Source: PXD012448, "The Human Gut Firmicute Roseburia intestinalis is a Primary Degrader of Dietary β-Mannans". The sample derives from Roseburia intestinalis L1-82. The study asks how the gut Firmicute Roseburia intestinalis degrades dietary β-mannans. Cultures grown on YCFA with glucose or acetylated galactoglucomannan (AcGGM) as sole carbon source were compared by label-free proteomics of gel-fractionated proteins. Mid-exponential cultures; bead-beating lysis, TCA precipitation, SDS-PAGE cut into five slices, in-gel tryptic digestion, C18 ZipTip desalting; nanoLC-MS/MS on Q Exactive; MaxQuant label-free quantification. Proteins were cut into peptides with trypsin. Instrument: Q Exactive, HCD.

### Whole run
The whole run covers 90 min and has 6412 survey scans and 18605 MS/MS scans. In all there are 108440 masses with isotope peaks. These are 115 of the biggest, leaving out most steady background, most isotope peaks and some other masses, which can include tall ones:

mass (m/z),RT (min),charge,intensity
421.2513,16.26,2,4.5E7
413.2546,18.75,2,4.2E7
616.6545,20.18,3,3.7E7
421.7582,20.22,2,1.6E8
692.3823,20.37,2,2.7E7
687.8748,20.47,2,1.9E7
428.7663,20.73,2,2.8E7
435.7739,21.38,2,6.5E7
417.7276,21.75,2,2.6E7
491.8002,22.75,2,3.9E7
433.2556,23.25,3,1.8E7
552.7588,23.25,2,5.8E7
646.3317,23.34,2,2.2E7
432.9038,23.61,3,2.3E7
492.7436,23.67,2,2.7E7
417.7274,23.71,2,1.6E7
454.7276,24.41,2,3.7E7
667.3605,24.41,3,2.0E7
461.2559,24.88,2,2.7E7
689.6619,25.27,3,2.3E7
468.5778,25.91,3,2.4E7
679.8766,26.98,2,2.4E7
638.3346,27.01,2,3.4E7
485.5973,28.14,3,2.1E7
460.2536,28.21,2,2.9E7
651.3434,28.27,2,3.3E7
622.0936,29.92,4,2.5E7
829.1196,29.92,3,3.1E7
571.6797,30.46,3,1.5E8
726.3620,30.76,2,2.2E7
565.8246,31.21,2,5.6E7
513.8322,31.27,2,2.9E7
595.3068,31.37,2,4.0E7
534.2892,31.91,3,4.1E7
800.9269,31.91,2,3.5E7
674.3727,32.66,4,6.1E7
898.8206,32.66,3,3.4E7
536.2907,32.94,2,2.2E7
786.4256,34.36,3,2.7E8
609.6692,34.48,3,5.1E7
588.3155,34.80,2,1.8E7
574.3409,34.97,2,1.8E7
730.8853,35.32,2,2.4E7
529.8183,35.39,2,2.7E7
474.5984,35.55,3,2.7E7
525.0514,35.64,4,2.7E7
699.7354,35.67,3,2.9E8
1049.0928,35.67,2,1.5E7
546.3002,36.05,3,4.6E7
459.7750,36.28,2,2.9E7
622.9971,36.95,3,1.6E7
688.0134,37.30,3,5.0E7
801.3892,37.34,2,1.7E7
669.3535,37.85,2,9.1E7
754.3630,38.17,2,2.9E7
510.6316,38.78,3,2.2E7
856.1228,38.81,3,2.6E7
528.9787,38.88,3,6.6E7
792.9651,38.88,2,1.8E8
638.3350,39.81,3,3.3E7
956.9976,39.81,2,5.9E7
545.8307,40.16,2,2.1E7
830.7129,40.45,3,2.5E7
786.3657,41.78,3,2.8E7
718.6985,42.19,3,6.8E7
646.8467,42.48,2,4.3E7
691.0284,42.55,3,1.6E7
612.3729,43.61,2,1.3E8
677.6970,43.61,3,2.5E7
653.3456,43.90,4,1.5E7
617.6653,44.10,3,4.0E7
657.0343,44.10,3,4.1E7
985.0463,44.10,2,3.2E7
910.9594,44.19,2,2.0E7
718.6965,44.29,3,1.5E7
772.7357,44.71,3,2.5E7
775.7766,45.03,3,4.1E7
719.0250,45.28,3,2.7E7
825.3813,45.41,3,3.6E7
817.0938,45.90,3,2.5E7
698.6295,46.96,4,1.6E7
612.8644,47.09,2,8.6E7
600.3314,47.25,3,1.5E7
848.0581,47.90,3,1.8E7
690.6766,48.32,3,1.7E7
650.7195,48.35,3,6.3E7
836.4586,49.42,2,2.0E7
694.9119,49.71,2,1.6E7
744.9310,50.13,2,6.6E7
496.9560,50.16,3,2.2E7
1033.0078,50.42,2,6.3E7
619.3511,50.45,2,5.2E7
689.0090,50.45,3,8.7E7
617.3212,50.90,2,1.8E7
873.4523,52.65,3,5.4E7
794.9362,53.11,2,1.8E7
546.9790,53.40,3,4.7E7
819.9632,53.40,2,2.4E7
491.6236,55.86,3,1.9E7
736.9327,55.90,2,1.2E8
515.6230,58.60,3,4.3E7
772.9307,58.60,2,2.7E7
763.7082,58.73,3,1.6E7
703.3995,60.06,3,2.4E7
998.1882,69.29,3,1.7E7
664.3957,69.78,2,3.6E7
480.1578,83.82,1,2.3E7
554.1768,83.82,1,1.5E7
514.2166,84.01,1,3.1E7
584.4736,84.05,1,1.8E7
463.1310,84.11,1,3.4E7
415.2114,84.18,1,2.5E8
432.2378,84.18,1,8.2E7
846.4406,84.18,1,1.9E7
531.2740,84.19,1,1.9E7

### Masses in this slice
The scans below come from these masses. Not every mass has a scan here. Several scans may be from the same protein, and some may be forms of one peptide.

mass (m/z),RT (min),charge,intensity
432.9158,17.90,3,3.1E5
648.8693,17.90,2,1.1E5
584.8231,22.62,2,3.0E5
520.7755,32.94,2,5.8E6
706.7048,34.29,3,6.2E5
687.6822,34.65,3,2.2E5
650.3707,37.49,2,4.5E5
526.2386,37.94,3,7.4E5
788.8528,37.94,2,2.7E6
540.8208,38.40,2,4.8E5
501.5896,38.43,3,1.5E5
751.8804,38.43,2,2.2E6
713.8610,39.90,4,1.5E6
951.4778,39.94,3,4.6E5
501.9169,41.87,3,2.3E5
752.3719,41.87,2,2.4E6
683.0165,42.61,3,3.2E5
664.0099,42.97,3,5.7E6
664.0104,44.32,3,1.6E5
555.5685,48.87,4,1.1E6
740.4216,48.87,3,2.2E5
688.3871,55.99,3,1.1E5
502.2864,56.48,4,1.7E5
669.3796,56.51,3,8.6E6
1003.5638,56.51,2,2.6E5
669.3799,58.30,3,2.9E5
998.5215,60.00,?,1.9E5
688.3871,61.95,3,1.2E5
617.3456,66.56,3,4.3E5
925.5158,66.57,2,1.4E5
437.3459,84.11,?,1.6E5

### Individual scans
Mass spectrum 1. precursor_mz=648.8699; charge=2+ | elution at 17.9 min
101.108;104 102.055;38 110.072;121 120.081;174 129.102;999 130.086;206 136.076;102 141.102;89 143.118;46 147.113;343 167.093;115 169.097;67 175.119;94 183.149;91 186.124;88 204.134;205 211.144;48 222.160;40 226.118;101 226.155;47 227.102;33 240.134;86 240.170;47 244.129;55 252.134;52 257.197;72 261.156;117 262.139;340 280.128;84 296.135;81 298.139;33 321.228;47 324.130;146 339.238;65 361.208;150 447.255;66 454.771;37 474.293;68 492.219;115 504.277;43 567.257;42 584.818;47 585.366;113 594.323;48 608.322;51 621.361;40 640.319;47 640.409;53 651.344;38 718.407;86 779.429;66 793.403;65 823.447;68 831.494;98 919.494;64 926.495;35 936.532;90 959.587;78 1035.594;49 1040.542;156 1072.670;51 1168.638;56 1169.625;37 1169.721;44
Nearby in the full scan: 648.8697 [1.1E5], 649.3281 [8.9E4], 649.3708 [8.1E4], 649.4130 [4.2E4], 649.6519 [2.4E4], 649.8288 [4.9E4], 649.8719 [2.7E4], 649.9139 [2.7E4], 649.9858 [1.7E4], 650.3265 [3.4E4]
Rank 1: KKNFSAFIVDK, 0.99
Marked peaks:
129.102 → y1-H2O
147.113 → y1
262.139 → y2
130.086 → y1-NH3
120.081 → Imm-F
1040.542 → y9
361.208 → y3
101.108 → a1
936.532 → b8
257.197 → b2
474.293 → y4
823.447 → b7
779.429 → y7
1168.638 → y10
244.129 → y2-H2O
1035.594 → b9
240.170 → b2-NH3
584.818 → y10²⁺
621.361 → y5
926.495 → y8

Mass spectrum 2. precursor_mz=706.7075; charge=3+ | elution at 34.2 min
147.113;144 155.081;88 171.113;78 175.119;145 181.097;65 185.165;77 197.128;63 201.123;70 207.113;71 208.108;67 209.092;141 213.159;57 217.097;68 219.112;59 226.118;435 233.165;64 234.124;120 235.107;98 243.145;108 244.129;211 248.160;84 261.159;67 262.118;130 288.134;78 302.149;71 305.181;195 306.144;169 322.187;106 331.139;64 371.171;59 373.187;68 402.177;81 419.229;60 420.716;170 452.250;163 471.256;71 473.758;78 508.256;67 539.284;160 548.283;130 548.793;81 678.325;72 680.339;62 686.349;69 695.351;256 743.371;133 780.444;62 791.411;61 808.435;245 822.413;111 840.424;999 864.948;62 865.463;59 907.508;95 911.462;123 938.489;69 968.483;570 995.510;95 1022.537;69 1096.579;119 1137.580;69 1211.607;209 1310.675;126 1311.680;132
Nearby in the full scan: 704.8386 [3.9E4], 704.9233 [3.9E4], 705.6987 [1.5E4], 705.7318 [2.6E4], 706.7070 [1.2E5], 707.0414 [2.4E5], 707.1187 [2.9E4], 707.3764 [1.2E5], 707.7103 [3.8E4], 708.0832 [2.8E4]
Rank 1: KNFSAFIVDKGAPGFSFGTK, 0.99
Marked peaks:
840.424 → y8
968.483 → y10
226.118 → b2-NH3
695.351 → b6
808.435 → b7
244.129 → internal-DK
1211.607 → y12
305.181 → y3
420.716 → y8²⁺
306.144 → internal-FSA
452.250 → y4
539.284 → y5
147.113 → y1
743.371 → y7
1311.680 → y13 iso1
548.283 → b5
262.118 → internal-NF
1310.675 → y13
911.462 → y9
234.124 → internal-NF-CO
1096.579 → y11
822.413 → y8-H2O
243.145 → b2
235.107 → internal-FS
995.510 → y19²⁺
907.508 → b8
155.081 → internal-PG
248.160 → y2
548.793 → y11²⁺
288.134 → internal-FSA-H2O
185.165 → internal-IV-CO
678.325 → b6-NH3
302.149 → internal-PGF
207.113 → internal-FS-CO
1022.537 → b9
938.489 → y18²⁺
686.349 → y6
217.097 → internal-FS-H2O
373.187 → b3-NH3
261.159 → internal-FI
233.165 → internal-FI-CO
780.444 → a7
864.948 → y17²⁺
791.411 → b7-NH3
419.229 → internal-SAFI
219.112 → internal-AF
213.159 → internal-IV

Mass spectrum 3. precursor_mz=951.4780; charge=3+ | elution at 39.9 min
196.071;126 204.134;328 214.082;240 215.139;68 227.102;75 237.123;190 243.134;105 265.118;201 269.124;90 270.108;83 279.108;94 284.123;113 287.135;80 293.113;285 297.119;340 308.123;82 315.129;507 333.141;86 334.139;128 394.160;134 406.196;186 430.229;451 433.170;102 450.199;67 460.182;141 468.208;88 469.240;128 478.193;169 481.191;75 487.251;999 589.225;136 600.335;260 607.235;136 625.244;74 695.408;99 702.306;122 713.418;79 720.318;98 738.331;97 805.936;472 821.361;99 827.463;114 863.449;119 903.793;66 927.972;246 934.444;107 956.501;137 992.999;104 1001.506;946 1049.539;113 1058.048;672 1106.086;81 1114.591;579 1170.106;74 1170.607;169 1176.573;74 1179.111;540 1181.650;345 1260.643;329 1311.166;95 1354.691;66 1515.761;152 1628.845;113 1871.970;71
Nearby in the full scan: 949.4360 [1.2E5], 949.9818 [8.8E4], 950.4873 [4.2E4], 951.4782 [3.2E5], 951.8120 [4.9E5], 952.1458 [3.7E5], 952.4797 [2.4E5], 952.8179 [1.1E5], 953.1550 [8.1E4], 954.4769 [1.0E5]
Rank 1: GSSTYELIFEDC[Carbamidomethyl]RIPKENLLGPEGK, 0.99
Marked peaks:
487.251 → y5
1001.506 → y17²⁺
1058.048 → y18²⁺
1114.591 → y19²⁺
1179.111 → y20²⁺
315.129 → b4-H2O
805.936 → y14²⁺
430.229 → y4
1181.650 → y11
204.134 → y2
293.113 → internal-YE
600.335 → y6
927.972 → y16²⁺
214.082 → b3-H2O
265.118 → internal-TY
237.123 → internal-TY-CO
406.196 → internal-YEL
1170.607 → y20-NH3²⁺
478.193 → b5-H2O
956.501 → y9
607.235 → b6-H2O
394.160 → internal-TYE
469.240 → y5-H2O
863.449 → y15²⁺
827.463 → y8
284.123 → internal-GPE
1049.539 → y18-NH3²⁺
243.134 → internal-EL
992.999 → y17-NH3²⁺
695.408 → y7-H2O
720.318 → b7-H2O
738.331 → b7
1311.166 → y22²⁺
333.141 → b4
1106.086 → y19-NH3²⁺
713.418 → y7
227.102 → internal-PE
481.191 → internal-STYE
1170.106 → y20-H2O²⁺
625.244 → b6
215.139 → internal-EL-CO
1354.691 → y23²⁺

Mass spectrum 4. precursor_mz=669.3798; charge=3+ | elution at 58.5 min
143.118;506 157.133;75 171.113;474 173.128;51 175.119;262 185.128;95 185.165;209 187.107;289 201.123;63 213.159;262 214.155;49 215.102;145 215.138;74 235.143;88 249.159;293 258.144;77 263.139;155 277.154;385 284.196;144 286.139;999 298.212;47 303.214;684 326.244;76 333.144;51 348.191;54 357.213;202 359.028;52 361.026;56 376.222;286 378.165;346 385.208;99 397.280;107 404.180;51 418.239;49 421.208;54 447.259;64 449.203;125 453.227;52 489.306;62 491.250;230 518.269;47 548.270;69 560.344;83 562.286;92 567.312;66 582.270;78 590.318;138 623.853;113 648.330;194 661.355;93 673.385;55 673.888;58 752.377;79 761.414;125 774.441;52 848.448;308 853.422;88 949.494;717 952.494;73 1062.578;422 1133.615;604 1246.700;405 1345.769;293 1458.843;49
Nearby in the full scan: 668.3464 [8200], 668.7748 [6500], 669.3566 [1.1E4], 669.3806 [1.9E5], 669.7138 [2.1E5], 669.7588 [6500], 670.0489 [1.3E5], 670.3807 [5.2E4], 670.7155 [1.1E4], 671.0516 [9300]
Rank 1: VADVYIVIAITSITEDKR, 0.99
Marked peaks:
286.139 → b3
949.494 → y8
303.214 → y2
1133.615 → y10
143.118 → a2
171.113 → b2
1062.578 → y9
1246.700 → y11
277.154 → internal-YI
378.165 → internal-DVY
848.448 → y7
249.159 → internal-YI-CO
1345.769 → y12
187.107 → internal-DV-CO
376.222 → internal-VYI
213.159 → internal-IV
175.119 → y1
491.250 → internal-DVYI
185.165 → internal-IV-CO
357.213 → a4
648.330 → y5
263.139 → internal-VY
215.102 → internal-DV
284.196 → internal-VIA
449.203 → internal-ADVY
761.414 → y6
623.853 → y11²⁺
397.280 → internal-IVIA
385.208 → b4
185.128 → internal-IA
661.355 → b6
235.143 → internal-VY-CO
258.144 → a3
326.244 → internal-IVI
157.133 → internal-IA-CO
215.138 → internal-IT
548.270 → b5
567.312 → y10²⁺
201.123 → internal-SI
489.306 → internal-YIVI
673.888 → y12²⁺ iso1
673.385 → y12²⁺
173.128 → internal-SI-CO
418.239 → y3
1458.843 → y13
298.212 → internal-IAI
Likely interfering peptide: GTLHLNDNLEILGVKEDVQTTVVTGIEMFR [z=5] - y3 453.227, y4 582.270, y6 752.377, y7 853.422, y8 952.494

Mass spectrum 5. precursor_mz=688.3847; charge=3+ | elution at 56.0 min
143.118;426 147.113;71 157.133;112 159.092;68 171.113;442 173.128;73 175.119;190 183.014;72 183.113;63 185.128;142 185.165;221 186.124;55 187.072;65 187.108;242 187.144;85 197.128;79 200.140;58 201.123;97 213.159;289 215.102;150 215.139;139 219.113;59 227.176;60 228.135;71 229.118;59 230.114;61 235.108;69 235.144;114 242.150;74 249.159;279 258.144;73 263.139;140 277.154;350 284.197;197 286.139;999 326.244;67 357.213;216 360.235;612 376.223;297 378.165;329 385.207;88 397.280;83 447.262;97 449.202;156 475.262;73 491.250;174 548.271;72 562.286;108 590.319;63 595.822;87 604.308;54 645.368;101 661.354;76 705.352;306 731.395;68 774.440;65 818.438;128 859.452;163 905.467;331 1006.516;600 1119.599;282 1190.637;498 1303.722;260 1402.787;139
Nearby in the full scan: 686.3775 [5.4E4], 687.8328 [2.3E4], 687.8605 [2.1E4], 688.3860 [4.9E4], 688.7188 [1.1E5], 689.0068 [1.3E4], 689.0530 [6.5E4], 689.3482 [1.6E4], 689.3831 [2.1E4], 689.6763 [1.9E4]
Against scan 4, this peptide measures about 57.01 Da heavier. Shared peaks include that scan's b2, b3, b4, b5, b6 and y1. Moved by the same mass: scan 4's y2 to 360.235, y3 to 475.262, y5 to 705.352, y6 to 818.438, y7 to 905.467.
Rank 1: VADVYIVIAITSITEDK[Carbamidomethyl]R, 0.90
Marked peaks:
286.139 → b3
360.235 → y2
1006.516 → y8
1190.637 → y10
171.113 → b2
143.118 → a2
277.154 → internal-YI
905.467 → y7
378.165 → internal-DVY
705.352 → y5
376.223 → internal-VYI
213.159 → internal-IV
1119.599 → y9
249.159 → internal-YI-CO
1303.722 → y11
187.108 → internal-DV-CO
185.165 → internal-IV-CO
357.213 → a4
284.197 → internal-VIA
175.119 → y1
491.250 → internal-DVYI
449.202 → internal-ADVY
215.102 → internal-DV
185.128 → internal-IA
263.139 → internal-VY
215.139 → internal-IT
1402.787 → y12
818.438 → y6
235.144 → internal-VY-CO
157.133 → internal-IA-CO
201.123 → internal-SI
385.207 → b4
595.822 → y10²⁺
187.144 → internal-IT-CO
397.280 → internal-IVIA
197.128 → internal-IT-H2O
661.354 → b6
173.128 → internal-SI-CO
475.262 → y3
258.144 → a3
548.271 → b5
326.244 → internal-IVI
187.072 → internal-AD
183.113 → internal-SI-H2O
604.308 → y4

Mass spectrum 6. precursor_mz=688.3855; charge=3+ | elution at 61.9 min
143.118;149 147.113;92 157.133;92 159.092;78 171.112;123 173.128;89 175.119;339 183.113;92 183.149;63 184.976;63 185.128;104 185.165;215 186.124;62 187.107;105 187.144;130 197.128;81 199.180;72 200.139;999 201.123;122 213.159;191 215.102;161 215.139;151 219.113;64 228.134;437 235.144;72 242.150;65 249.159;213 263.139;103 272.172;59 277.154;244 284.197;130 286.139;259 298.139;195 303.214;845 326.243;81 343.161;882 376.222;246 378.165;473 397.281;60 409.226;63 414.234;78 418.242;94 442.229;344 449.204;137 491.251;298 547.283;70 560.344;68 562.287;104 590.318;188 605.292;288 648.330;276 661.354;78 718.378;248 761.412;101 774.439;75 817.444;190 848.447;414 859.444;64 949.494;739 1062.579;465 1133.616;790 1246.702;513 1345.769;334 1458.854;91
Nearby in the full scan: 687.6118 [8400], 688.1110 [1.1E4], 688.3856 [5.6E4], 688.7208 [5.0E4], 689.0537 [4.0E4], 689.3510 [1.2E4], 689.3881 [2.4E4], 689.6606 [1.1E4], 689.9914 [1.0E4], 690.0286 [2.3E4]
Against scan 4, the neutral mass is about 57.02 Da heavier. The peaks in common include scan 4's y6, y7, y8, y9, y10, y11, y12 and y13. Moved by the same mass: that scan's b2 to 228.134, b3 to 343.161, b4 to 442.229, b5 to 605.292, b6 to 718.378.
Rank 1: [Carbamidomethyl]-VADVYIVIAITSITEDKR, 0.65 / anything else, 0.35
Marked peaks:
200.139 → a2
343.161 → b3
303.214 → y2
1133.616 → y10
949.494 → y8
1246.702 → y11
378.165 → internal-DVY
1062.579 → y9
228.134 → b2
848.447 → y7
442.229 → b4
175.119 → y1
1345.769 → y12
491.251 → internal-DVYI
605.292 → b5
648.330 → y5
286.139 → internal-ADV
718.378 → b6
376.222 → internal-VYI
277.154 → internal-YI
185.165 → internal-IV-CO
249.159 → internal-YI-CO
213.159 → internal-IV
817.444 → b7
215.102 → internal-DV
215.139 → internal-IT
449.204 → internal-ADVY
284.197 → internal-VIA
187.144 → internal-IT-CO
201.123 → internal-SI
187.107 → internal-DV-CO
185.128 → internal-IA
263.139 → internal-VY
761.412 → y6
418.242 → y3
183.113 → internal-SI-H2O
157.133 → internal-IA-CO
1458.854 → y13
173.128 → internal-SI-CO
326.243 → internal-IVI
197.128 → internal-IT-H2O
414.234 → a4
235.144 → internal-VY-CO
547.283 → y4
397.281 → internal-IVIA

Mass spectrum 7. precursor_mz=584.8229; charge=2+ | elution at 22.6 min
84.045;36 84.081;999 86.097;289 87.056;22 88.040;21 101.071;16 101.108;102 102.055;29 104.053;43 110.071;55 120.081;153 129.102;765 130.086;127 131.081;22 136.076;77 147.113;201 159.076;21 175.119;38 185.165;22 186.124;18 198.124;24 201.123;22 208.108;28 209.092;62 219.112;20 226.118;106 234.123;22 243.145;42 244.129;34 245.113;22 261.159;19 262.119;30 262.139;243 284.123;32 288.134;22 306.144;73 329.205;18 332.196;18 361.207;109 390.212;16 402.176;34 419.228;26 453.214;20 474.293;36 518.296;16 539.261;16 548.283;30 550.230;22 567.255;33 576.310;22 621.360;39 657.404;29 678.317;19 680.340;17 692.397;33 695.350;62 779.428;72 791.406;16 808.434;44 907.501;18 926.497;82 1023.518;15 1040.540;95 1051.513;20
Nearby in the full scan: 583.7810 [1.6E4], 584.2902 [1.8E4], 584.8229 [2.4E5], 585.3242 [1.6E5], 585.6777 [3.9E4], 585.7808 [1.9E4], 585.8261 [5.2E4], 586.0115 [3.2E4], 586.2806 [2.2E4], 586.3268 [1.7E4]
Compared with scan 1, this peptide measures about 128.09 Da lighter. Shared peaks include that scan's y1, y2, y3, y4, y5, y7, y8 and y9. Shifted by that mass: scan 1's b7 to 695.350 (b6 here), b8 to 808.434 (b7 here), b9 to 907.501 (b8 here).
Rank 1: KNFSAFIVDK, 0.99
Marked peaks:
84.081 → Imm-K-NH3
129.102 → y1-H2O
86.097 → Imm-L/I
262.139 → y2
147.113 → y1
120.081 → Imm-F
130.086 → y1-NH3
361.207 → y3
226.118 → b2-NH3
101.108 → a1
1040.540 → y9
926.497 → y8
306.144 → internal-FSA
779.428 → y7
695.350 → b6
808.434 → b7
243.145 → b2
621.360 → y5
474.293 → y4
244.129 → y2-H2O
692.397 → y6
548.283 → b5
262.119 → internal-NF
419.228 → internal-SAFI
87.056 → Imm-N
234.123 → internal-NF-CO
131.081 → internal-SA-CO
576.310 → parent-NH3²⁺
245.113 → y2-NH3
288.134 → internal-FSA-H2O
88.040 → Imm-D
159.076 → internal-SA
453.214 → internal-FSAF
219.112 → internal-AF
261.159 → internal-FI
678.317 → b6-NH3
907.501 → b8
332.196 → internal-AFI
791.406 → b7-NH3
390.212 → b3
1023.518 → y9-NH3

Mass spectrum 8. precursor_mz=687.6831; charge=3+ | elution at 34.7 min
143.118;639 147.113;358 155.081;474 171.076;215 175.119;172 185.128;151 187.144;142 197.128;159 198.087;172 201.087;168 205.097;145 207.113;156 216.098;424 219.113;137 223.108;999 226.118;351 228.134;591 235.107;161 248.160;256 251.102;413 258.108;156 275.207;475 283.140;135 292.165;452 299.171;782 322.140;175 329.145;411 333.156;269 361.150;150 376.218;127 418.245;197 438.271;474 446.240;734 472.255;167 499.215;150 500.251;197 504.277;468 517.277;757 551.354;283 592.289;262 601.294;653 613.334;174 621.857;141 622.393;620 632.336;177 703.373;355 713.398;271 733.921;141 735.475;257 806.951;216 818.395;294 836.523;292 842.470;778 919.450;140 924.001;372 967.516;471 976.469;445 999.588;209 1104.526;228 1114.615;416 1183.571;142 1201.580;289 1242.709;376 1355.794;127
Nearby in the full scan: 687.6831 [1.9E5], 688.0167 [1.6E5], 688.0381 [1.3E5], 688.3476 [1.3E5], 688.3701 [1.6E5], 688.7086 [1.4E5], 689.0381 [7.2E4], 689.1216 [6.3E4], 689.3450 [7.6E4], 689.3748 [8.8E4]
Rank 1: [Carbamidomethyl]-LGAFALTEPGAGTDAQGAQTK, 0.70 / anything else, 0.30
Marked peaks:
299.171 → b3
517.277 → b5
446.240 → b4
601.294 → y13²⁺
143.118 → a1
228.134 → b2
504.277 → y5
976.469 → y10
147.113 → y1
703.373 → y7
226.118 → internal-PGA
818.395 → y8
1201.580 → y13
713.398 → b7-H2O
592.289 → y13-H2O²⁺
248.160 → y2
1104.526 → y12
418.245 → a4
632.336 → y6
499.215 → internal-PGAGTD
1183.571 → y13-H2O
919.450 → y9
283.140 → internal-PGAG
376.218 → y3

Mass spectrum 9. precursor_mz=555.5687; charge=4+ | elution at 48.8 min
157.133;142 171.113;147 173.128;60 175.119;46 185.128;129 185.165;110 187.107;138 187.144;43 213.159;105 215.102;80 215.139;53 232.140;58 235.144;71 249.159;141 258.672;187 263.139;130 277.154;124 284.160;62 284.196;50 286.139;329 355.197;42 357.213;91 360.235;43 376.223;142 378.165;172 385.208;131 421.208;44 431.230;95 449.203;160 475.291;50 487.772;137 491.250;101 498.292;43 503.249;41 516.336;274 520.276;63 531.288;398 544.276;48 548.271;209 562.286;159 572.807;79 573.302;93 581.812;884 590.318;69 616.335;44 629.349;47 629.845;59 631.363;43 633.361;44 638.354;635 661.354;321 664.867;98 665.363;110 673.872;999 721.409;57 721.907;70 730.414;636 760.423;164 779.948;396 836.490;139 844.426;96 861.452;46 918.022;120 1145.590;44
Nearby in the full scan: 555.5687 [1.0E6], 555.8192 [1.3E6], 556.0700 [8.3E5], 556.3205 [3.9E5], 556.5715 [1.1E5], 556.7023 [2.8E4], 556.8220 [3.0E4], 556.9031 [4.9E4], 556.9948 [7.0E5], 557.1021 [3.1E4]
Compared with scan 5, this peptide measures about 156.11 Da heavier. The peaks in common include scan 5's b2, b3, b4, b5, b6 and y1. Shifted by that mass, divided by the ion's charge: that scan's y2 to 516.336 (y4 here), y3 to 631.363 (y5 here), y5 to 861.452 (y7 here), y10²⁺ to 673.872 (y12²⁺ here).
Rank 1: VADVYIVIAITSITEDKRGR, 0.99
Marked peaks:
673.872 → y12²⁺
581.812 → y10²⁺
730.414 → y13²⁺
638.354 → y11²⁺
531.288 → y9²⁺
779.948 → y14²⁺
286.139 → b3
661.354 → b6
516.336 → y4
548.271 → b5
258.672 → y4²⁺
378.165 → internal-DVY
760.423 → b7
449.203 → internal-ADVY
171.113 → b2
157.133 → internal-IA-CO
376.223 → internal-VYI
249.159 → internal-YI-CO
836.490 → y15²⁺
187.107 → internal-DV-CO
487.772 → y8²⁺
385.208 → b4
263.139 → internal-VY
185.128 → internal-IA
277.154 → internal-YI
918.022 → y16²⁺
185.165 → internal-IV-CO
665.363 → y12-NH3²⁺
213.159 → internal-IV
491.250 → internal-DVYI
664.867 → y12-H2O²⁺
844.426 → y7-NH3
431.230 → y7²⁺
573.302 → y10-NH3²⁺
357.213 → a4
215.102 → internal-DV
572.807 → y10-H2O²⁺
235.144 → internal-VY-CO
721.907 → y13-NH3²⁺
520.276 → a5
629.845 → y11-NH3²⁺
232.140 → y2
721.409 → y13-H2O²⁺
215.139 → internal-IT
284.196 → internal-VIA
475.291 → internal-VYIV
629.349 → y11-H2O²⁺
861.452 → y7
175.119 → y1
1145.590 → y10-NH3
633.361 → a6
631.363 → y5
187.144 → internal-IT-CO

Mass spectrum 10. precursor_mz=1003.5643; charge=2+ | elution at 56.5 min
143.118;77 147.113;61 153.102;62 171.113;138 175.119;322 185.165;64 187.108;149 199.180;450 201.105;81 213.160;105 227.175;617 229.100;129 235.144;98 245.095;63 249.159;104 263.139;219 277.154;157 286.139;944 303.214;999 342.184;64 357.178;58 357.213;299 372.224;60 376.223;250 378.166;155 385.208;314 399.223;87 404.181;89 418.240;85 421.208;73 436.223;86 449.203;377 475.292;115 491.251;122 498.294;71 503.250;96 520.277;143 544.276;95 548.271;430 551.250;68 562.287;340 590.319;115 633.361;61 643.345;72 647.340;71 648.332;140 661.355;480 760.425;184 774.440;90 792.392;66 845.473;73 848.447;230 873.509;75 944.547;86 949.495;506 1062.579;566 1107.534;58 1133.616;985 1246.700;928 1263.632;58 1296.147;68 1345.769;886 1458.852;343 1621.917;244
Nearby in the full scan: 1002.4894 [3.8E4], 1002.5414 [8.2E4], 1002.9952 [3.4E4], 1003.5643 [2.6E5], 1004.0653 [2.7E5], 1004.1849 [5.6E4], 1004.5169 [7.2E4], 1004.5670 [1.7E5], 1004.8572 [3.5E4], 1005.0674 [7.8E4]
The same neutral mass as scan 4, at another charge, but 2 min earlier. The peaks in common include scan 4's y5, y7, y8, y9, y10, y11, y12 and y13.
Rank 1: VADVYIVIAITSITEDKR, 0.99
Marked peaks:
303.214 → y2
1133.616 → y10
286.139 → b3
1246.700 → y11
1345.769 → y12
1062.579 → y9
949.495 → y8
661.355 → b6
548.271 → b5
449.203 → internal-ADVY
1458.852 → y13
175.119 → y1
385.208 → b4
357.213 → a4
376.223 → internal-VYI
1621.917 → y14
848.447 → y7
263.139 → internal-VY
760.425 → b7
277.154 → internal-YI
378.166 → internal-DVY
520.277 → a5
648.332 → y5
171.113 → b2
491.251 → internal-DVYI
475.292 → internal-VYIV
213.160 → internal-IV
249.159 → internal-YI-CO
235.144 → internal-VY-CO
944.547 → b9
418.240 → y3
143.118 → a2
873.509 → b8
643.345 → b6-H2O
185.165 → internal-IV-CO
153.102 → b2-H2O
633.361 → a6

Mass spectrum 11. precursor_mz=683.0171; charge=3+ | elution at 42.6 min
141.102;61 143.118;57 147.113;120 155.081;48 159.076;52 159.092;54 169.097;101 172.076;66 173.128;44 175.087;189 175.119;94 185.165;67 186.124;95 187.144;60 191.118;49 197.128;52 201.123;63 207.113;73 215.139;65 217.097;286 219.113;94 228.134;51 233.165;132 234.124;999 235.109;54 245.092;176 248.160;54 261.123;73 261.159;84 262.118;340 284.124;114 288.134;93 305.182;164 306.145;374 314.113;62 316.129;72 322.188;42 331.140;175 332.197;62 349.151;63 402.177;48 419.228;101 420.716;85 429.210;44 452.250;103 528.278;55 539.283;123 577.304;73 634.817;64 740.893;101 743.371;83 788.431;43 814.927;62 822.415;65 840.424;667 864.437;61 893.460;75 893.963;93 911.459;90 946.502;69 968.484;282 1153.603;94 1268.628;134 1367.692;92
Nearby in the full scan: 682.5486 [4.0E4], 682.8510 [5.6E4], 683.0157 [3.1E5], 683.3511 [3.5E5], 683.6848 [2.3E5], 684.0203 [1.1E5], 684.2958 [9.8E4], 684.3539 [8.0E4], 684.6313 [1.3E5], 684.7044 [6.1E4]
Compared with scan 2, the neutral mass is about 71.07 Da lighter. The peaks in common include scan 2's y3, y4, y5, y7, y8, y8²⁺, y9 and y10.
Rank 1: NFSAFIVDK[Carbamidomethyl]GAPGFSFGTK, 0.90
Marked peaks:
234.124 → a2
840.424 → y8
306.145 → internal-FSA
262.118 → b2
217.097 → internal-FS-H2O
968.484 → y10
245.092 → b2-NH3
331.140 → b3-H2O
305.182 → y3
1268.628 → y12
233.165 → internal-FI-CO
539.283 → y5
147.113 → y1
452.250 → y4
169.097 → internal-AP
419.228 → internal-SAFI
740.893 → y14²⁺
1153.603 → y11
219.113 → internal-AF
893.963 → y17²⁺ iso1
288.134 → internal-FSA-H2O
1367.692 → y13
911.459 → y9
420.716 → y8²⁺
261.159 → internal-FI
743.371 → y7
893.460 → y17²⁺
207.113 → internal-FS-CO
577.304 → y11²⁺
822.415 → y8-H2O
634.817 → y12²⁺
349.151 → b3
332.197 → internal-AFI
141.102 → internal-AP-CO
248.160 → y2
235.109 → internal-FS
159.076 → internal-SA
191.118 → internal-AF-CO
155.081 → internal-PG
402.177 → b4-H2O
429.210 → internal-DK[Carbamidomethyl]GA

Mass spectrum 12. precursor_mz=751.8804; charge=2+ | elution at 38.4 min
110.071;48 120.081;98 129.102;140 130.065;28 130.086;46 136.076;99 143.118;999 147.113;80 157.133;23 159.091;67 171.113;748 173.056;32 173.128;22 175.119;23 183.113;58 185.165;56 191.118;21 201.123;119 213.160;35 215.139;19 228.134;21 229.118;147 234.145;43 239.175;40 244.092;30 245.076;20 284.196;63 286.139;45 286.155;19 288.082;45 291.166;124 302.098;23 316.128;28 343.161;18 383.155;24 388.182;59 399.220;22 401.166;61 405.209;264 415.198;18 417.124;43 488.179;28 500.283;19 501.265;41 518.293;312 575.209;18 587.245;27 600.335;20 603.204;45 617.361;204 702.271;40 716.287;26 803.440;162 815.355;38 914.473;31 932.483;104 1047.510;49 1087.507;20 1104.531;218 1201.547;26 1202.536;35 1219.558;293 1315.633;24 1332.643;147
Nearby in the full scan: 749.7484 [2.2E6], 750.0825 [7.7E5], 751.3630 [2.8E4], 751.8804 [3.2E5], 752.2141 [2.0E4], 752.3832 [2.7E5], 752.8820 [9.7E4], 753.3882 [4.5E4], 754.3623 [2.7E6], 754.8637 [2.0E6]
Rank 1: AVLDGDEWVLNGSK, 0.99
Marked peaks:
143.118 → a2
171.113 → b2
518.293 → y5
1219.558 → y11
405.209 → y4
1104.531 → y10
617.361 → y6
803.440 → y7
229.118 → internal-LD
1332.643 → y12
129.102 → y1-H2O
291.166 → y3
201.123 → internal-LD-CO
932.483 → y8
147.113 → y1
159.091 → Imm-W
284.196 → b3
401.166 → internal-LDGD
388.182 → y4-NH3
185.165 → internal-VL-CO
1047.510 → y9
130.086 → y1-NH3
288.082 → internal-DGD
286.139 → internal-LDG
234.145 → y2
417.124 → internal-DGDE
501.265 → y5-NH3
1202.536 → y11-NH3
213.160 → internal-VL
173.056 → internal-DG
914.473 → y8-H2O
316.128 → internal-EW
488.179 → internal-GDEW
1201.547 → y11-H2O
302.098 → internal-GDE
399.220 → b4
228.134 → internal-LN
1087.507 → y10-NH3
245.076 → internal-DE
600.335 → y6-NH3
500.283 → y5-H2O
286.155 → internal-WV
415.198 → internal-EWV

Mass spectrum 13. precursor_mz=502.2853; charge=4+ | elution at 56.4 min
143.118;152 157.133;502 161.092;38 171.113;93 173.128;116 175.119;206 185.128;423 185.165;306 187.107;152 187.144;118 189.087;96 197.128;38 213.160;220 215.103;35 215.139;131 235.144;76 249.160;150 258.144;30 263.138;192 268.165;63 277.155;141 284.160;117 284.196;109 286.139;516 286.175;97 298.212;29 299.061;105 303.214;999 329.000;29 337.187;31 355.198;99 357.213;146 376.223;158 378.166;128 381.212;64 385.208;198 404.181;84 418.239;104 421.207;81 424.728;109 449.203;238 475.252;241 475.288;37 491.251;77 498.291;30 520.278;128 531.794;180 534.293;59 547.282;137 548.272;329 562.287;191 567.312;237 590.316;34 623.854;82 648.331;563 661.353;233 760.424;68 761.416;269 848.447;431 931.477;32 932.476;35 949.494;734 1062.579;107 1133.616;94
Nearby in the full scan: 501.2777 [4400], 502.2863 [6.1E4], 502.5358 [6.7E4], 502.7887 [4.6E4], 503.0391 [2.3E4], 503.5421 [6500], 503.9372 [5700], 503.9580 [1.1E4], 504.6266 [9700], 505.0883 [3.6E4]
The same neutral mass as scan 10, at another charge and at about the same time. Recurring here: that scan's y1, y2, y3, y5, y7, y8, y9 and y10.
Rank 1: VADVYIVIAITSITEDKR, 0.99
Marked peaks:
303.214 → y2
949.494 → y8
648.331 → y5
286.139 → b3
157.133 → internal-IA-CO
848.447 → y7
185.128 → internal-IA
548.272 → b5
185.165 → internal-IV-CO
761.416 → y6
475.252 → y8²⁺
449.203 → internal-ADVY
567.312 → y10²⁺
661.353 → b6
213.160 → internal-IV
175.119 → y1
385.208 → b4
263.138 → internal-VY
531.794 → y9²⁺
376.223 → internal-VYI
143.118 → a2
187.107 → internal-DV-CO
249.160 → internal-YI-CO
357.213 → a4
277.155 → internal-YI
547.282 → y4
215.139 → internal-IT
378.166 → internal-DVY
520.278 → a5
187.144 → internal-IT-CO
424.728 → y7²⁺
284.196 → internal-VIA
1062.579 → y9
418.239 → y3
286.175 → internal-AIT
189.087 → internal-TS
1133.616 → y10
171.113 → b2
623.854 → y11²⁺
491.251 → internal-DVYI
235.144 → internal-VY-CO
760.424 → b7
381.212 → y6²⁺
268.165 → internal-AIT-H2O
161.092 → internal-TS-CO
197.128 → internal-IT-H2O
475.288 → internal-VYIV
215.103 → internal-DV
932.476 → y8-NH3
931.477 → y8-H2O
258.144 → a3
298.212 → internal-IAI

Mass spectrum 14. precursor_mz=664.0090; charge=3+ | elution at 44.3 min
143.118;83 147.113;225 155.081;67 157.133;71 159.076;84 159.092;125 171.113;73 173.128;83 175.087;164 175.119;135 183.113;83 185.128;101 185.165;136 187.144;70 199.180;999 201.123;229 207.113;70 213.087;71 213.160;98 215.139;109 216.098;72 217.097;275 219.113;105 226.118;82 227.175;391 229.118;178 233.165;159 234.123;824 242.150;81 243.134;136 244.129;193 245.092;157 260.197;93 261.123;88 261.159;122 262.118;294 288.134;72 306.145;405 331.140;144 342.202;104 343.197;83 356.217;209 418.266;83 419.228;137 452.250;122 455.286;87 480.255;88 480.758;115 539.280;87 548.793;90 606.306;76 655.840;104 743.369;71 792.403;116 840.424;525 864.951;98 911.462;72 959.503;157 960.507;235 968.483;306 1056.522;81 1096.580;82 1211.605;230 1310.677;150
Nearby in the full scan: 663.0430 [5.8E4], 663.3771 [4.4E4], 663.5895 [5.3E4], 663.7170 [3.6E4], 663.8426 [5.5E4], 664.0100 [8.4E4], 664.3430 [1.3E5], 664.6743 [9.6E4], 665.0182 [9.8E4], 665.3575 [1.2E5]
Compared with scan 11, the neutral mass is about 57.02 Da lighter. Recurring here: that scan's b2, y1, y4, y5, y7, y8, y9 and y10. Shifted by that mass, divided by the ion's charge: scan 11's y11 to 1096.580, y11²⁺ to 548.793, y12 to 1211.605, y12²⁺ to 606.306, y13 to 1310.677.
Rank 1: NFSAFIVDKGAPGFSFGTK, 0.99
Marked peaks:
234.123 → a2
840.424 → y8
306.145 → internal-FSA
968.483 → y10
262.118 → b2
1211.605 → y12
147.113 → y1
245.092 → b2-NH3
1310.677 → y13
331.140 → b3-H2O
419.228 → internal-SAFI
452.250 → y4
655.840 → y13²⁺
864.951 → y17²⁺
548.793 → y11²⁺
539.280 → y5
343.197 → internal-VDK
1096.580 → y11
226.118 → internal-GAP
606.306 → y12²⁺
288.134 → internal-FSA-H2O
911.462 → y9
743.369 → y7

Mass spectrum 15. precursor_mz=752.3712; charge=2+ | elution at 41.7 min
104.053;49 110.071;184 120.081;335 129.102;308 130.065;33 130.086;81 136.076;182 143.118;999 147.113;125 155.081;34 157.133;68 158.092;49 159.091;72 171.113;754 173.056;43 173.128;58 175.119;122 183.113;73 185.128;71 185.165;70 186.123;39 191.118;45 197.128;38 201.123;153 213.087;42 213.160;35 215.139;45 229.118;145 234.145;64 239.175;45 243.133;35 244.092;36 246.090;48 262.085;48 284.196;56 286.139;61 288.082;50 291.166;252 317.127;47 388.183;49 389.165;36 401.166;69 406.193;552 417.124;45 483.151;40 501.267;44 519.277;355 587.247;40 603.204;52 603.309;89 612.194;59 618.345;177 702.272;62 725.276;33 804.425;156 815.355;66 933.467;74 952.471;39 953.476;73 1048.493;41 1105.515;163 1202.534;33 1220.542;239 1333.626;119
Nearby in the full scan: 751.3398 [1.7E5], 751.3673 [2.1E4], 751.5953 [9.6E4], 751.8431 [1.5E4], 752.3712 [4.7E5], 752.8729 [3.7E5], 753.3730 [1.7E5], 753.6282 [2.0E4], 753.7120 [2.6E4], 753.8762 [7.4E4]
Compared with scan 12, this peptide measures about 0.98 Da heavier. The peaks in common include scan 12's b2, b3, y1, y2 and y3. Shifted by that mass: scan 12's y4 to 406.193, y5 to 519.277, y6 to 618.345, y7 to 804.425, y8 to 933.467.
Rank 1: AVLDGDEWVLN[Deamidated]GSK, 0.99
Marked peaks:
143.118 → a2
171.113 → b2
406.193 → y4
519.277 → y5
129.102 → y1-H2O
291.166 → y3
1220.542 → y11
618.345 → y6
1105.515 → y10
804.425 → y7
201.123 → internal-LD-CO
229.118 → internal-LD
147.113 → y1
1333.626 → y12
130.086 → y1-NH3
933.467 → y8
159.091 → Imm-W
185.165 → internal-VL-CO
401.166 → internal-LDGD
234.145 → y2
286.139 → internal-LDG
284.196 → b3
288.082 → internal-DGD
388.183 → y4-H2O
417.124 → internal-DGDE
501.267 → y5-H2O
173.056 → internal-DG
1048.493 → y9
389.165 → y4-NH3
213.160 → internal-VL
1202.534 → y11-H2O

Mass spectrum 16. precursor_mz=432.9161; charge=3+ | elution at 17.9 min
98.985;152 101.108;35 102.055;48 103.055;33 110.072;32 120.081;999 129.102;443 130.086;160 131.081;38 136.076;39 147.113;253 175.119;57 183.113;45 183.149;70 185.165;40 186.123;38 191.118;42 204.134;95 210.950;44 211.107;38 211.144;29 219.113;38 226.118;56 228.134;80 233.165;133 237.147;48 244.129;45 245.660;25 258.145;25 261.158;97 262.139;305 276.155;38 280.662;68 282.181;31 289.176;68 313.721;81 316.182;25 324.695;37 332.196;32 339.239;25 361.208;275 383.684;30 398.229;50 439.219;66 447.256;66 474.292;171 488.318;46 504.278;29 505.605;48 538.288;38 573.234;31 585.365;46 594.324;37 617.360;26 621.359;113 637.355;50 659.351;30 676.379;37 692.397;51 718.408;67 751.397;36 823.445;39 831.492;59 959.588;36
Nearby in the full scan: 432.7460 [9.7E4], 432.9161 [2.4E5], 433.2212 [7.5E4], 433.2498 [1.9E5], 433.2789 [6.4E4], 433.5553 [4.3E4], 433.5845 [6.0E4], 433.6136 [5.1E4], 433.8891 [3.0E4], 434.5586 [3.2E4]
Same neutral mass as scan 1, in a different charge state and at about the same time. Shared peaks include scan 1's b7, y1, y2, y3, y4 and y5.
Rank 1: KKNFSAFIVDK, 0.99
Marked peaks:
120.081 → Imm-F
129.102 → b2²⁺
262.139 → y2
361.208 → y3
147.113 → y1
474.292 → y4
130.086 → y1-NH3
233.165 → internal-FI-CO
621.359 → y5
261.158 → internal-FI
692.397 → y6
244.129 → y2-H2O
191.118 → internal-AF-CO
823.445 → b7
186.123 → b3²⁺
219.113 → internal-AF
676.379 → b6
101.108 → a1
332.196 → internal-AFI
659.351 → b6-NH3
Likely interfering peptide: LNVVYEK [z=2] - b2 228.134, y2 276.155, y3 439.219, y4 538.288, y5 637.355, y6 751.397

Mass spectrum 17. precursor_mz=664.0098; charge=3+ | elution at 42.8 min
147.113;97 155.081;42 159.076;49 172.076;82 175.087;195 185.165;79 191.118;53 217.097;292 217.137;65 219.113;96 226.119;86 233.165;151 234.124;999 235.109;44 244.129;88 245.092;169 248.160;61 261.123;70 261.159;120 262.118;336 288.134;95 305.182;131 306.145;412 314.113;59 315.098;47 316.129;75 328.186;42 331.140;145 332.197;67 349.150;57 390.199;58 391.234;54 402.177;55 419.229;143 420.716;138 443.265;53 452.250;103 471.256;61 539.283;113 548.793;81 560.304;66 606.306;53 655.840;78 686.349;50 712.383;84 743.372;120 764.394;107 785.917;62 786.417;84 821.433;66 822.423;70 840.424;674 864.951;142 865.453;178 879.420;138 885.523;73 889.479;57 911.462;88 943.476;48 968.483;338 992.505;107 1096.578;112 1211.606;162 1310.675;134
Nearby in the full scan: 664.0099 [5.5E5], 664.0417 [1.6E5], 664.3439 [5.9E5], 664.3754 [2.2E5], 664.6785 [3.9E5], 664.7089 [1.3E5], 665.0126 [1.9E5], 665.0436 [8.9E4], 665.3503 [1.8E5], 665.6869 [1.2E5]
The same precursor as scan 14. Shared peaks include that scan's y10, y11, y11²⁺, y12, y12²⁺, y13, y13²⁺ and y17²⁺.
Rank 1: NFSAFIVDKGAPGFSFGTK, 0.99
Marked peaks:
234.124 → a2
840.424 → y8
306.145 → internal-FSA
968.483 → y10
262.118 → b2
217.097 → internal-FS-H2O
865.453 → y17²⁺ iso1
245.092 → b2-NH3
1211.606 → y12
233.165 → internal-FI-CO
331.140 → b3-H2O
419.229 → internal-SAFI
864.951 → y17²⁺
420.716 → y8²⁺
1310.675 → y13
305.182 → y3
261.159 → internal-FI
743.372 → y7
539.283 → y5
1096.578 → y11
452.250 → y4
147.113 → y1
219.113 → internal-AF
288.134 → internal-FSA-H2O
911.462 → y9
244.129 → internal-DK
226.119 → internal-GAP
712.383 → y14²⁺
786.417 → y15²⁺ iso1
548.793 → y11²⁺
655.840 → y13²⁺
332.197 → internal-AFI
821.433 → y16²⁺
785.917 → y15²⁺
248.160 → y2
349.150 → b3
402.177 → b4-H2O
191.118 → internal-AF-CO
606.306 → y12²⁺
686.349 → y6
159.076 → internal-SA
235.109 → internal-FS
328.186 → internal-IVD
155.081 → internal-PG

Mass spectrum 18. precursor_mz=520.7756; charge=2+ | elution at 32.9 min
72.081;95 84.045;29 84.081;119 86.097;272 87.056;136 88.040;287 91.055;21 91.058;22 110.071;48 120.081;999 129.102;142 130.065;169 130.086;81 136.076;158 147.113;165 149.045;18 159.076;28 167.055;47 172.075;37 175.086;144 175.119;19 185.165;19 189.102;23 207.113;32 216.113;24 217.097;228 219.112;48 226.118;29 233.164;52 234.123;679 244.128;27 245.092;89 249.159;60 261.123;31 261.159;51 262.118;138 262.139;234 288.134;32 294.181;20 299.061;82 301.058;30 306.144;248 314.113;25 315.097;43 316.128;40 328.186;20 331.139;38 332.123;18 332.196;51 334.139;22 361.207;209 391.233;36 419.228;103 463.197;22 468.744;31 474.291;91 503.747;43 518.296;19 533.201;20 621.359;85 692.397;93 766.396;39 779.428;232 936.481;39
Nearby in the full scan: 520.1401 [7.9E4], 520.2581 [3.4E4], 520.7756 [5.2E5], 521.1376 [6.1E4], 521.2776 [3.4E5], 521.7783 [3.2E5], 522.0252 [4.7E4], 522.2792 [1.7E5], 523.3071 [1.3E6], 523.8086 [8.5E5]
Relative to scan 7, this peptide measures about 128.09 Da lighter. The peaks in common include scan 7's y1, y2, y3, y4, y5, y6 and y7. Moved by the same mass: that scan's b3 to 262.118 (b2 here).
Rank 1: NFSAFIVDK, 0.99
Marked peaks:
120.081 → Imm-F
234.123 → a2
88.040 → Imm-D
86.097 → Imm-L/I
306.144 → internal-FSA
262.139 → y2
779.428 → y7
361.207 → y3
147.113 → y1
129.102 → y1-H2O
262.118 → b2
87.056 → a1
84.081 → Imm-K-NH3
419.228 → internal-SAFI
72.081 → Imm-V
692.397 → y6
474.291 → y4
245.092 → b2-NH3
621.359 → y5
130.086 → y1-NH3
233.164 → internal-FI-CO
332.196 → internal-AFI
261.159 → internal-FI
219.112 → internal-AF
331.139 → b3-H2O
288.134 → internal-FSA-H2O
159.076 → internal-SA
244.128 → y2-H2O
328.186 → internal-IVD
332.123 → b3-NH3

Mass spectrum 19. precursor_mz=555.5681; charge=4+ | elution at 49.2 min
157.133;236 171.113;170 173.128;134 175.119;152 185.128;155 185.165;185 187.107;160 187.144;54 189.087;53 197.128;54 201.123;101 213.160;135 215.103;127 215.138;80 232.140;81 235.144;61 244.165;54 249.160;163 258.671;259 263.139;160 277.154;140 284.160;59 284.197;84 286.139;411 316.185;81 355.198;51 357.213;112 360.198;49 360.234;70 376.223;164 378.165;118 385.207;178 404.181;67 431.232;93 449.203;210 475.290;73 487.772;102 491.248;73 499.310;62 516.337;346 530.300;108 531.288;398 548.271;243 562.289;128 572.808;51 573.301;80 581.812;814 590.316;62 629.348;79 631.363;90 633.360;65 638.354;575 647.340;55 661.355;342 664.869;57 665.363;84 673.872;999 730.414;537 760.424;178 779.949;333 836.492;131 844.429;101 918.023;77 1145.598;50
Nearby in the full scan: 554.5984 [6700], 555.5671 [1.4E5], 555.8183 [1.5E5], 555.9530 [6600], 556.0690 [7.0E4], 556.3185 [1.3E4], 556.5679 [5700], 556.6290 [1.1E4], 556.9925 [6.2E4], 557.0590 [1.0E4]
Same precursor as scan 9 and at about the same time. Shared peaks include scan 9's y9²⁺, y10²⁺, y11²⁺, y12²⁺, y13²⁺, y14²⁺, y15²⁺ and y16²⁺.
Rank 1: VADVYIVIAITSITEDKRGR, 0.99
Marked peaks:
673.872 → y12²⁺
581.812 → y10²⁺
638.354 → y11²⁺
730.414 → y13²⁺
286.139 → b3
531.288 → y9²⁺
516.337 → y4
661.355 → b6
779.949 → y14²⁺
258.671 → y4²⁺
548.271 → b5
157.133 → internal-IA-CO
449.203 → internal-ADVY
185.165 → internal-IV-CO
760.424 → b7
385.207 → b4
171.113 → b2
376.223 → internal-VYI
249.160 → internal-YI-CO
263.139 → internal-VY
187.107 → internal-DV-CO
185.128 → internal-IA
175.119 → y1
277.154 → internal-YI
213.160 → internal-IV
173.128 → internal-SI-CO
836.492 → y15²⁺
215.103 → internal-DV
378.165 → internal-DVY
357.213 → a4
487.772 → y8²⁺
844.429 → y7-NH3
201.123 → internal-SI
431.232 → y7²⁺
631.363 → y5
284.197 → internal-VIA
665.363 → y12-NH3²⁺
232.140 → y2
316.185 → y5²⁺
215.138 → internal-IT
573.301 → y10-NH3²⁺
629.348 → y11-H2O²⁺
918.023 → y16²⁺
491.248 → internal-DVYI
475.290 → internal-VYIV
633.360 → a6
499.310 → y4-NH3
235.144 → internal-VY-CO
664.869 → y12-H2O²⁺
187.144 → internal-IT-CO
197.128 → internal-IT-H2O
189.087 → internal-TS
572.808 → y10-H2O²⁺
1145.598 → y10-NH3

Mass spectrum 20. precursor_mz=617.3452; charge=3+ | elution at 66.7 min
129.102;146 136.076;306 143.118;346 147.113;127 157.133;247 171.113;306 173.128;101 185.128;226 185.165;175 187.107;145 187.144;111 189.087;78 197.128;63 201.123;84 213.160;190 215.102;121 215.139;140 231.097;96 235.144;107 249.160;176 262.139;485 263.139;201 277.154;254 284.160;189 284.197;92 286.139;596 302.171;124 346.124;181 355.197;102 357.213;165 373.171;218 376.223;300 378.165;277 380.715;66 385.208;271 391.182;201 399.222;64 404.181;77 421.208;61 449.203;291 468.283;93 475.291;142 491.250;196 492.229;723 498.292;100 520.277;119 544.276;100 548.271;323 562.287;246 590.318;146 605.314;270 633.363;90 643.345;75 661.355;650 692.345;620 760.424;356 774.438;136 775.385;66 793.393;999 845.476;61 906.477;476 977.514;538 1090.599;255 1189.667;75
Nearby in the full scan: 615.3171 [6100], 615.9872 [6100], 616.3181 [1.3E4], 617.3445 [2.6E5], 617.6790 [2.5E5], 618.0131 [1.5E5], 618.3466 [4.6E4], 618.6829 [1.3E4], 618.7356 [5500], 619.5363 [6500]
Against scan 13, the neutral mass is about 156.10 Da lighter. Shared peaks include that scan's b2, b3, b4, b5, b6 and b7. Moved by the same mass: that scan's y2 to 147.113 (y1 here), y3 to 262.139 (y2 here), y4 to 391.182 (y3 here), y5 to 492.229 (y4 here), y6 to 605.314 (y5 here).
Rank 1: VADVYIVIAITSITEDK, 0.99
Marked peaks:
793.393 → y7
492.229 → y4
661.355 → b6
692.345 → y6
286.139 → b3
977.514 → y9
262.139 → y2
906.477 → y8
760.424 → b7
143.118 → a2
548.271 → b5
171.113 → b2
136.076 → Imm-Y
376.223 → internal-VYI
449.203 → internal-ADVY
378.165 → internal-DVY
385.208 → b4
605.314 → y5
1090.599 → y10
277.154 → internal-YI
157.133 → internal-IA-CO
185.128 → internal-IA
373.171 → y3-H2O
391.182 → y3
263.139 → internal-VY
491.250 → internal-DVYI
213.160 → internal-IV
284.160 → internal-ITS-H2O
346.124 → internal-TED
249.160 → internal-YI-CO
185.165 → internal-IV-CO
357.213 → a4
129.102 → y1-H2O
187.107 → internal-DV-CO
475.291 → internal-VYIV
215.139 → internal-IT
774.438 → y14-NH3²⁺
147.113 → y1
302.171 → internal-ITS
215.102 → internal-DV
520.277 → a5
187.144 → internal-IT-CO
235.144 → internal-VY-CO
173.128 → internal-SI-CO
231.097 → internal-TE
284.197 → internal-VIA
633.363 → a6
201.123 → internal-SI
189.087 → internal-TS
1189.667 → y11
643.345 → b6-H2O
775.385 → y7-H2O
197.128 → internal-IT-H2O

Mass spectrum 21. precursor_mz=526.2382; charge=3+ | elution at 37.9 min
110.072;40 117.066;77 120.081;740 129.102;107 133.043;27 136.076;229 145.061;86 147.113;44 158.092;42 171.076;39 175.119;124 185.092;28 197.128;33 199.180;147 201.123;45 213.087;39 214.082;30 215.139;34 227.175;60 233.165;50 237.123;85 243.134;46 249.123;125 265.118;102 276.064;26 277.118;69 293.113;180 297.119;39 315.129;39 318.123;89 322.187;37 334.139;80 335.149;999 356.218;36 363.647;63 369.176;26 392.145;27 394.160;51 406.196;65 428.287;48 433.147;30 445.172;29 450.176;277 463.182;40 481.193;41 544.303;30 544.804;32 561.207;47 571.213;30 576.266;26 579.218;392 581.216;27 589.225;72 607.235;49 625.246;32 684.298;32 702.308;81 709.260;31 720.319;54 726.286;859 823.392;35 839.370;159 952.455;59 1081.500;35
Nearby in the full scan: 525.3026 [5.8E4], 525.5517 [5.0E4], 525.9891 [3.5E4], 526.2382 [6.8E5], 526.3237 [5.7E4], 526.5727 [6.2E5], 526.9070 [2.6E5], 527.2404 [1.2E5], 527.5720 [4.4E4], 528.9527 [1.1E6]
Rank 1: GSSTYELIFEDC[Carbamidomethyl]R, 0.99
Marked peaks:
335.149 → y2
726.286 → y5
120.081 → Imm-F
579.218 → y4
450.176 → y3
136.076 → Imm-Y
293.113 → internal-YE
839.370 → y6
199.180 → internal-LI-CO
249.123 → internal-FE-CO
175.119 → y1
265.118 → internal-TY
318.123 → y2-NH3
145.061 → b2
237.123 → internal-TY-CO
117.066 → a2
277.118 → internal-FE
406.196 → internal-YEL
363.647 → y5²⁺
227.175 → internal-LI
952.455 → y7
720.319 → b7-H2O
394.160 → internal-TYE
607.235 → b6-H2O
561.207 → y4-H2O
243.134 → internal-EL
158.092 → y1-NH3
481.193 → internal-STYE
315.129 → b4-H2O
356.218 → internal-ELI
1081.500 → y8
215.139 → internal-EL-CO
625.246 → b6
709.260 → y5-NH3
433.147 → y3-NH3
214.082 → b3-H2O
392.145 → internal-FED
133.043 → Imm-C(cam)
276.064 → internal-DC[Carbamidomethyl]

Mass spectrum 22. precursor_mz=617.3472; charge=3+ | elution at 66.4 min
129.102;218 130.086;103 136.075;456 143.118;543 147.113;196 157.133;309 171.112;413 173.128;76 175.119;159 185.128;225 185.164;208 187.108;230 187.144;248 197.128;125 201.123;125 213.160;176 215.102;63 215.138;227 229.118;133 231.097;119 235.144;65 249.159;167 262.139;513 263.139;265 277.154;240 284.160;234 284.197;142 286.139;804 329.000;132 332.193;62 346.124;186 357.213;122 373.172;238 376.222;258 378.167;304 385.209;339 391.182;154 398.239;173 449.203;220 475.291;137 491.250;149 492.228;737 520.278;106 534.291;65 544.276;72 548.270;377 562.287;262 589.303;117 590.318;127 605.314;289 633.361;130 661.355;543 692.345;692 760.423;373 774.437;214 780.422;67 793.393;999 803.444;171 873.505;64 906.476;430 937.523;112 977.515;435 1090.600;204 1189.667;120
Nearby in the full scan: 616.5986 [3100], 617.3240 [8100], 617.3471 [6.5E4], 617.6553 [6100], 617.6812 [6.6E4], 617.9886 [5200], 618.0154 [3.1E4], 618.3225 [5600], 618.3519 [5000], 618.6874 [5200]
Same precursor as scan 20 and at about the same time. Recurring here: scan 20's y4, y5, y6, y7, y8, y9, y10 and y11.
Rank 1: VADVYIVIAITSITEDK, 0.99
Marked peaks:
793.393 → y7
286.139 → b3
492.228 → y4
692.345 → y6
143.118 → a2
661.355 → b6
262.139 → y2
136.075 → Imm-Y
977.515 → y9
906.476 → y8
171.112 → b2
548.270 → b5
760.423 → b7
385.209 → b4
157.133 → internal-IA-CO
378.167 → internal-DVY
605.314 → y5
263.139 → internal-VY
376.222 → internal-VYI
187.144 → internal-IT-CO
277.154 → internal-YI
373.172 → y3-H2O
187.108 → internal-DV-CO
215.138 → internal-IT
185.128 → internal-IA
449.203 → internal-ADVY
129.102 → y1-H2O
774.437 → y14-NH3²⁺
185.164 → internal-IV-CO
1090.600 → y10
147.113 → y1
346.124 → internal-TED
213.160 → internal-IV
249.159 → internal-YI-CO
391.182 → y3
491.250 → internal-DVYI
284.197 → internal-VIA
475.291 → internal-VYIV
633.361 → a6
197.128 → internal-IT-H2O
201.123 → internal-SI
357.213 → a4
1189.667 → y11
231.097 → internal-TE
520.278 → a5
130.086 → y1-NH3
173.128 → internal-SI-CO
235.144 → internal-VY-CO
873.505 → b8
215.102 → internal-DV

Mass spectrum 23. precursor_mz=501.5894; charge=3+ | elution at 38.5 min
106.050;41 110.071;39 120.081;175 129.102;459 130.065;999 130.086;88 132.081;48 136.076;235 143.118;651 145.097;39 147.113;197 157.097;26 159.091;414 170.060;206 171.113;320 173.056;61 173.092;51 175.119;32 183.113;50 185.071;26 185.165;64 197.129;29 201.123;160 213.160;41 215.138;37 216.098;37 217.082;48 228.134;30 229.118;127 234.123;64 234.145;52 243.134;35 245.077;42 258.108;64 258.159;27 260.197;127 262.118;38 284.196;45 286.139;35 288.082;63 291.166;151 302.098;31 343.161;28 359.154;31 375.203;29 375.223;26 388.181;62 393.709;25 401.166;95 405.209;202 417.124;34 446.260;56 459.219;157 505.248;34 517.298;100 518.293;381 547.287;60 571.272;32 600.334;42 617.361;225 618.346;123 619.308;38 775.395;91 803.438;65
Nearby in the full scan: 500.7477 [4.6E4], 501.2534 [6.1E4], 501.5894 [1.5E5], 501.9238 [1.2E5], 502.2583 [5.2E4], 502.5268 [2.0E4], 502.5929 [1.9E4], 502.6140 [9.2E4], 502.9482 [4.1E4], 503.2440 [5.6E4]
Same neutral mass as scan 12, at another charge and at about the same time. Shared peaks include scan 12's b3, y1, y2, y3, y4, y5, y6 and y7.
Rank 1: AVLDGDEWVLNGSK, 0.99
Marked peaks:
143.118 → a2
129.102 → y1-H2O
159.091 → Imm-W
518.293 → y5
171.113 → b2
617.361 → y6
405.209 → y4
147.113 → y1
291.166 → y3
401.166 → internal-LDGD
130.086 → y1-NH3
803.438 → y7
288.082 → internal-DGD
388.181 → y4-NH3
234.145 → y2
284.196 → b3
600.334 → y6-NH3
286.139 → internal-LDG
417.124 → internal-DGDE
571.272 → b6
302.098 → internal-GDE
393.709 → y7-NH3²⁺

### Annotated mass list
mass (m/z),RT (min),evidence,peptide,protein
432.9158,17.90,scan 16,KKNFSAFIVDK,bcd
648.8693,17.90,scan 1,KKNFSAFIVDK,bcd
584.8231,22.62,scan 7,KNFSAFIVDK,bcd
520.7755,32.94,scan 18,NFSAFIVDK,bcd
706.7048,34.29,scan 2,KNFSAFIVDKGAPGFSFGTK,bcd
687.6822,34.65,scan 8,[Carbamidomethyl]-LGAFALTEPGAGTDAQGAQTK (uncertain),"bcd, if the peptide is right"
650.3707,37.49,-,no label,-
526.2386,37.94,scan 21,GSSTYELIFEDC[Carbamidomethyl]R,bcd
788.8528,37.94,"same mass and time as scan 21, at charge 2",GSSTYELIFEDC[Carbamidomethyl]R,bcd
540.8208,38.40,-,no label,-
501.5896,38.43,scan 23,AVLDGDEWVLNGSK,bcd
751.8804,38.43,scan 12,AVLDGDEWVLNGSK,bcd
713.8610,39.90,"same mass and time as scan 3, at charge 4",GSSTYELIFEDC[Carbamidomethyl]RIPKENLLGPEGK,bcd
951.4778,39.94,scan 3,GSSTYELIFEDC[Carbamidomethyl]RIPKENLLGPEGK,bcd
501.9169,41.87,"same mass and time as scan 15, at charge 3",AVLDGDEWVLN[Deamidated]GSK,bcd
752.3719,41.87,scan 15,AVLDGDEWVLN[Deamidated]GSK,bcd
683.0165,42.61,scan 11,NFSAFIVDK[Carbamidomethyl]GAPGFSFGTK,bcd
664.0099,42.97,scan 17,NFSAFIVDKGAPGFSFGTK,bcd
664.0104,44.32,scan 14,NFSAFIVDKGAPGFSFGTK,bcd
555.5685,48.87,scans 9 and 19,VADVYIVIAITSITEDKRGR,bcd
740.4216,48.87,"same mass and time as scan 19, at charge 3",VADVYIVIAITSITEDKRGR,bcd
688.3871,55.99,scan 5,VADVYIVIAITSITEDK[Carbamidomethyl]R,bcd
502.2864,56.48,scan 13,VADVYIVIAITSITEDKR,bcd
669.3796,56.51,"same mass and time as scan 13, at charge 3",VADVYIVIAITSITEDKR,bcd
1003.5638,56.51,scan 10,VADVYIVIAITSITEDKR,bcd
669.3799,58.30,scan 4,VADVYIVIAITSITEDKR,bcd
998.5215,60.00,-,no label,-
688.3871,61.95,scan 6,[Carbamidomethyl]-VADVYIVIAITSITEDKR (uncertain),"bcd, if the peptide is right"
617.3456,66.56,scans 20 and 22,VADVYIVIAITSITEDK,bcd
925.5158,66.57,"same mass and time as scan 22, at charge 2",VADVYIVIAITSITEDK,bcd
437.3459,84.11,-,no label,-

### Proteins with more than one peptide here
- Scans 1, 2, 3, 4, 5, 7, 9, 10, 11, 12, 13, 14, 15, 16, 17, 18, 19, 20, 21, 22 and 23: 11 peptides of Acyl-CoA dehydrogenase, C-terminal domain protein (bcd, C7G575). These scans cover residues 141-154, 162-181, 183-203 and 211-235 of its 384 residues. Scans 6 and 8 may belong here too.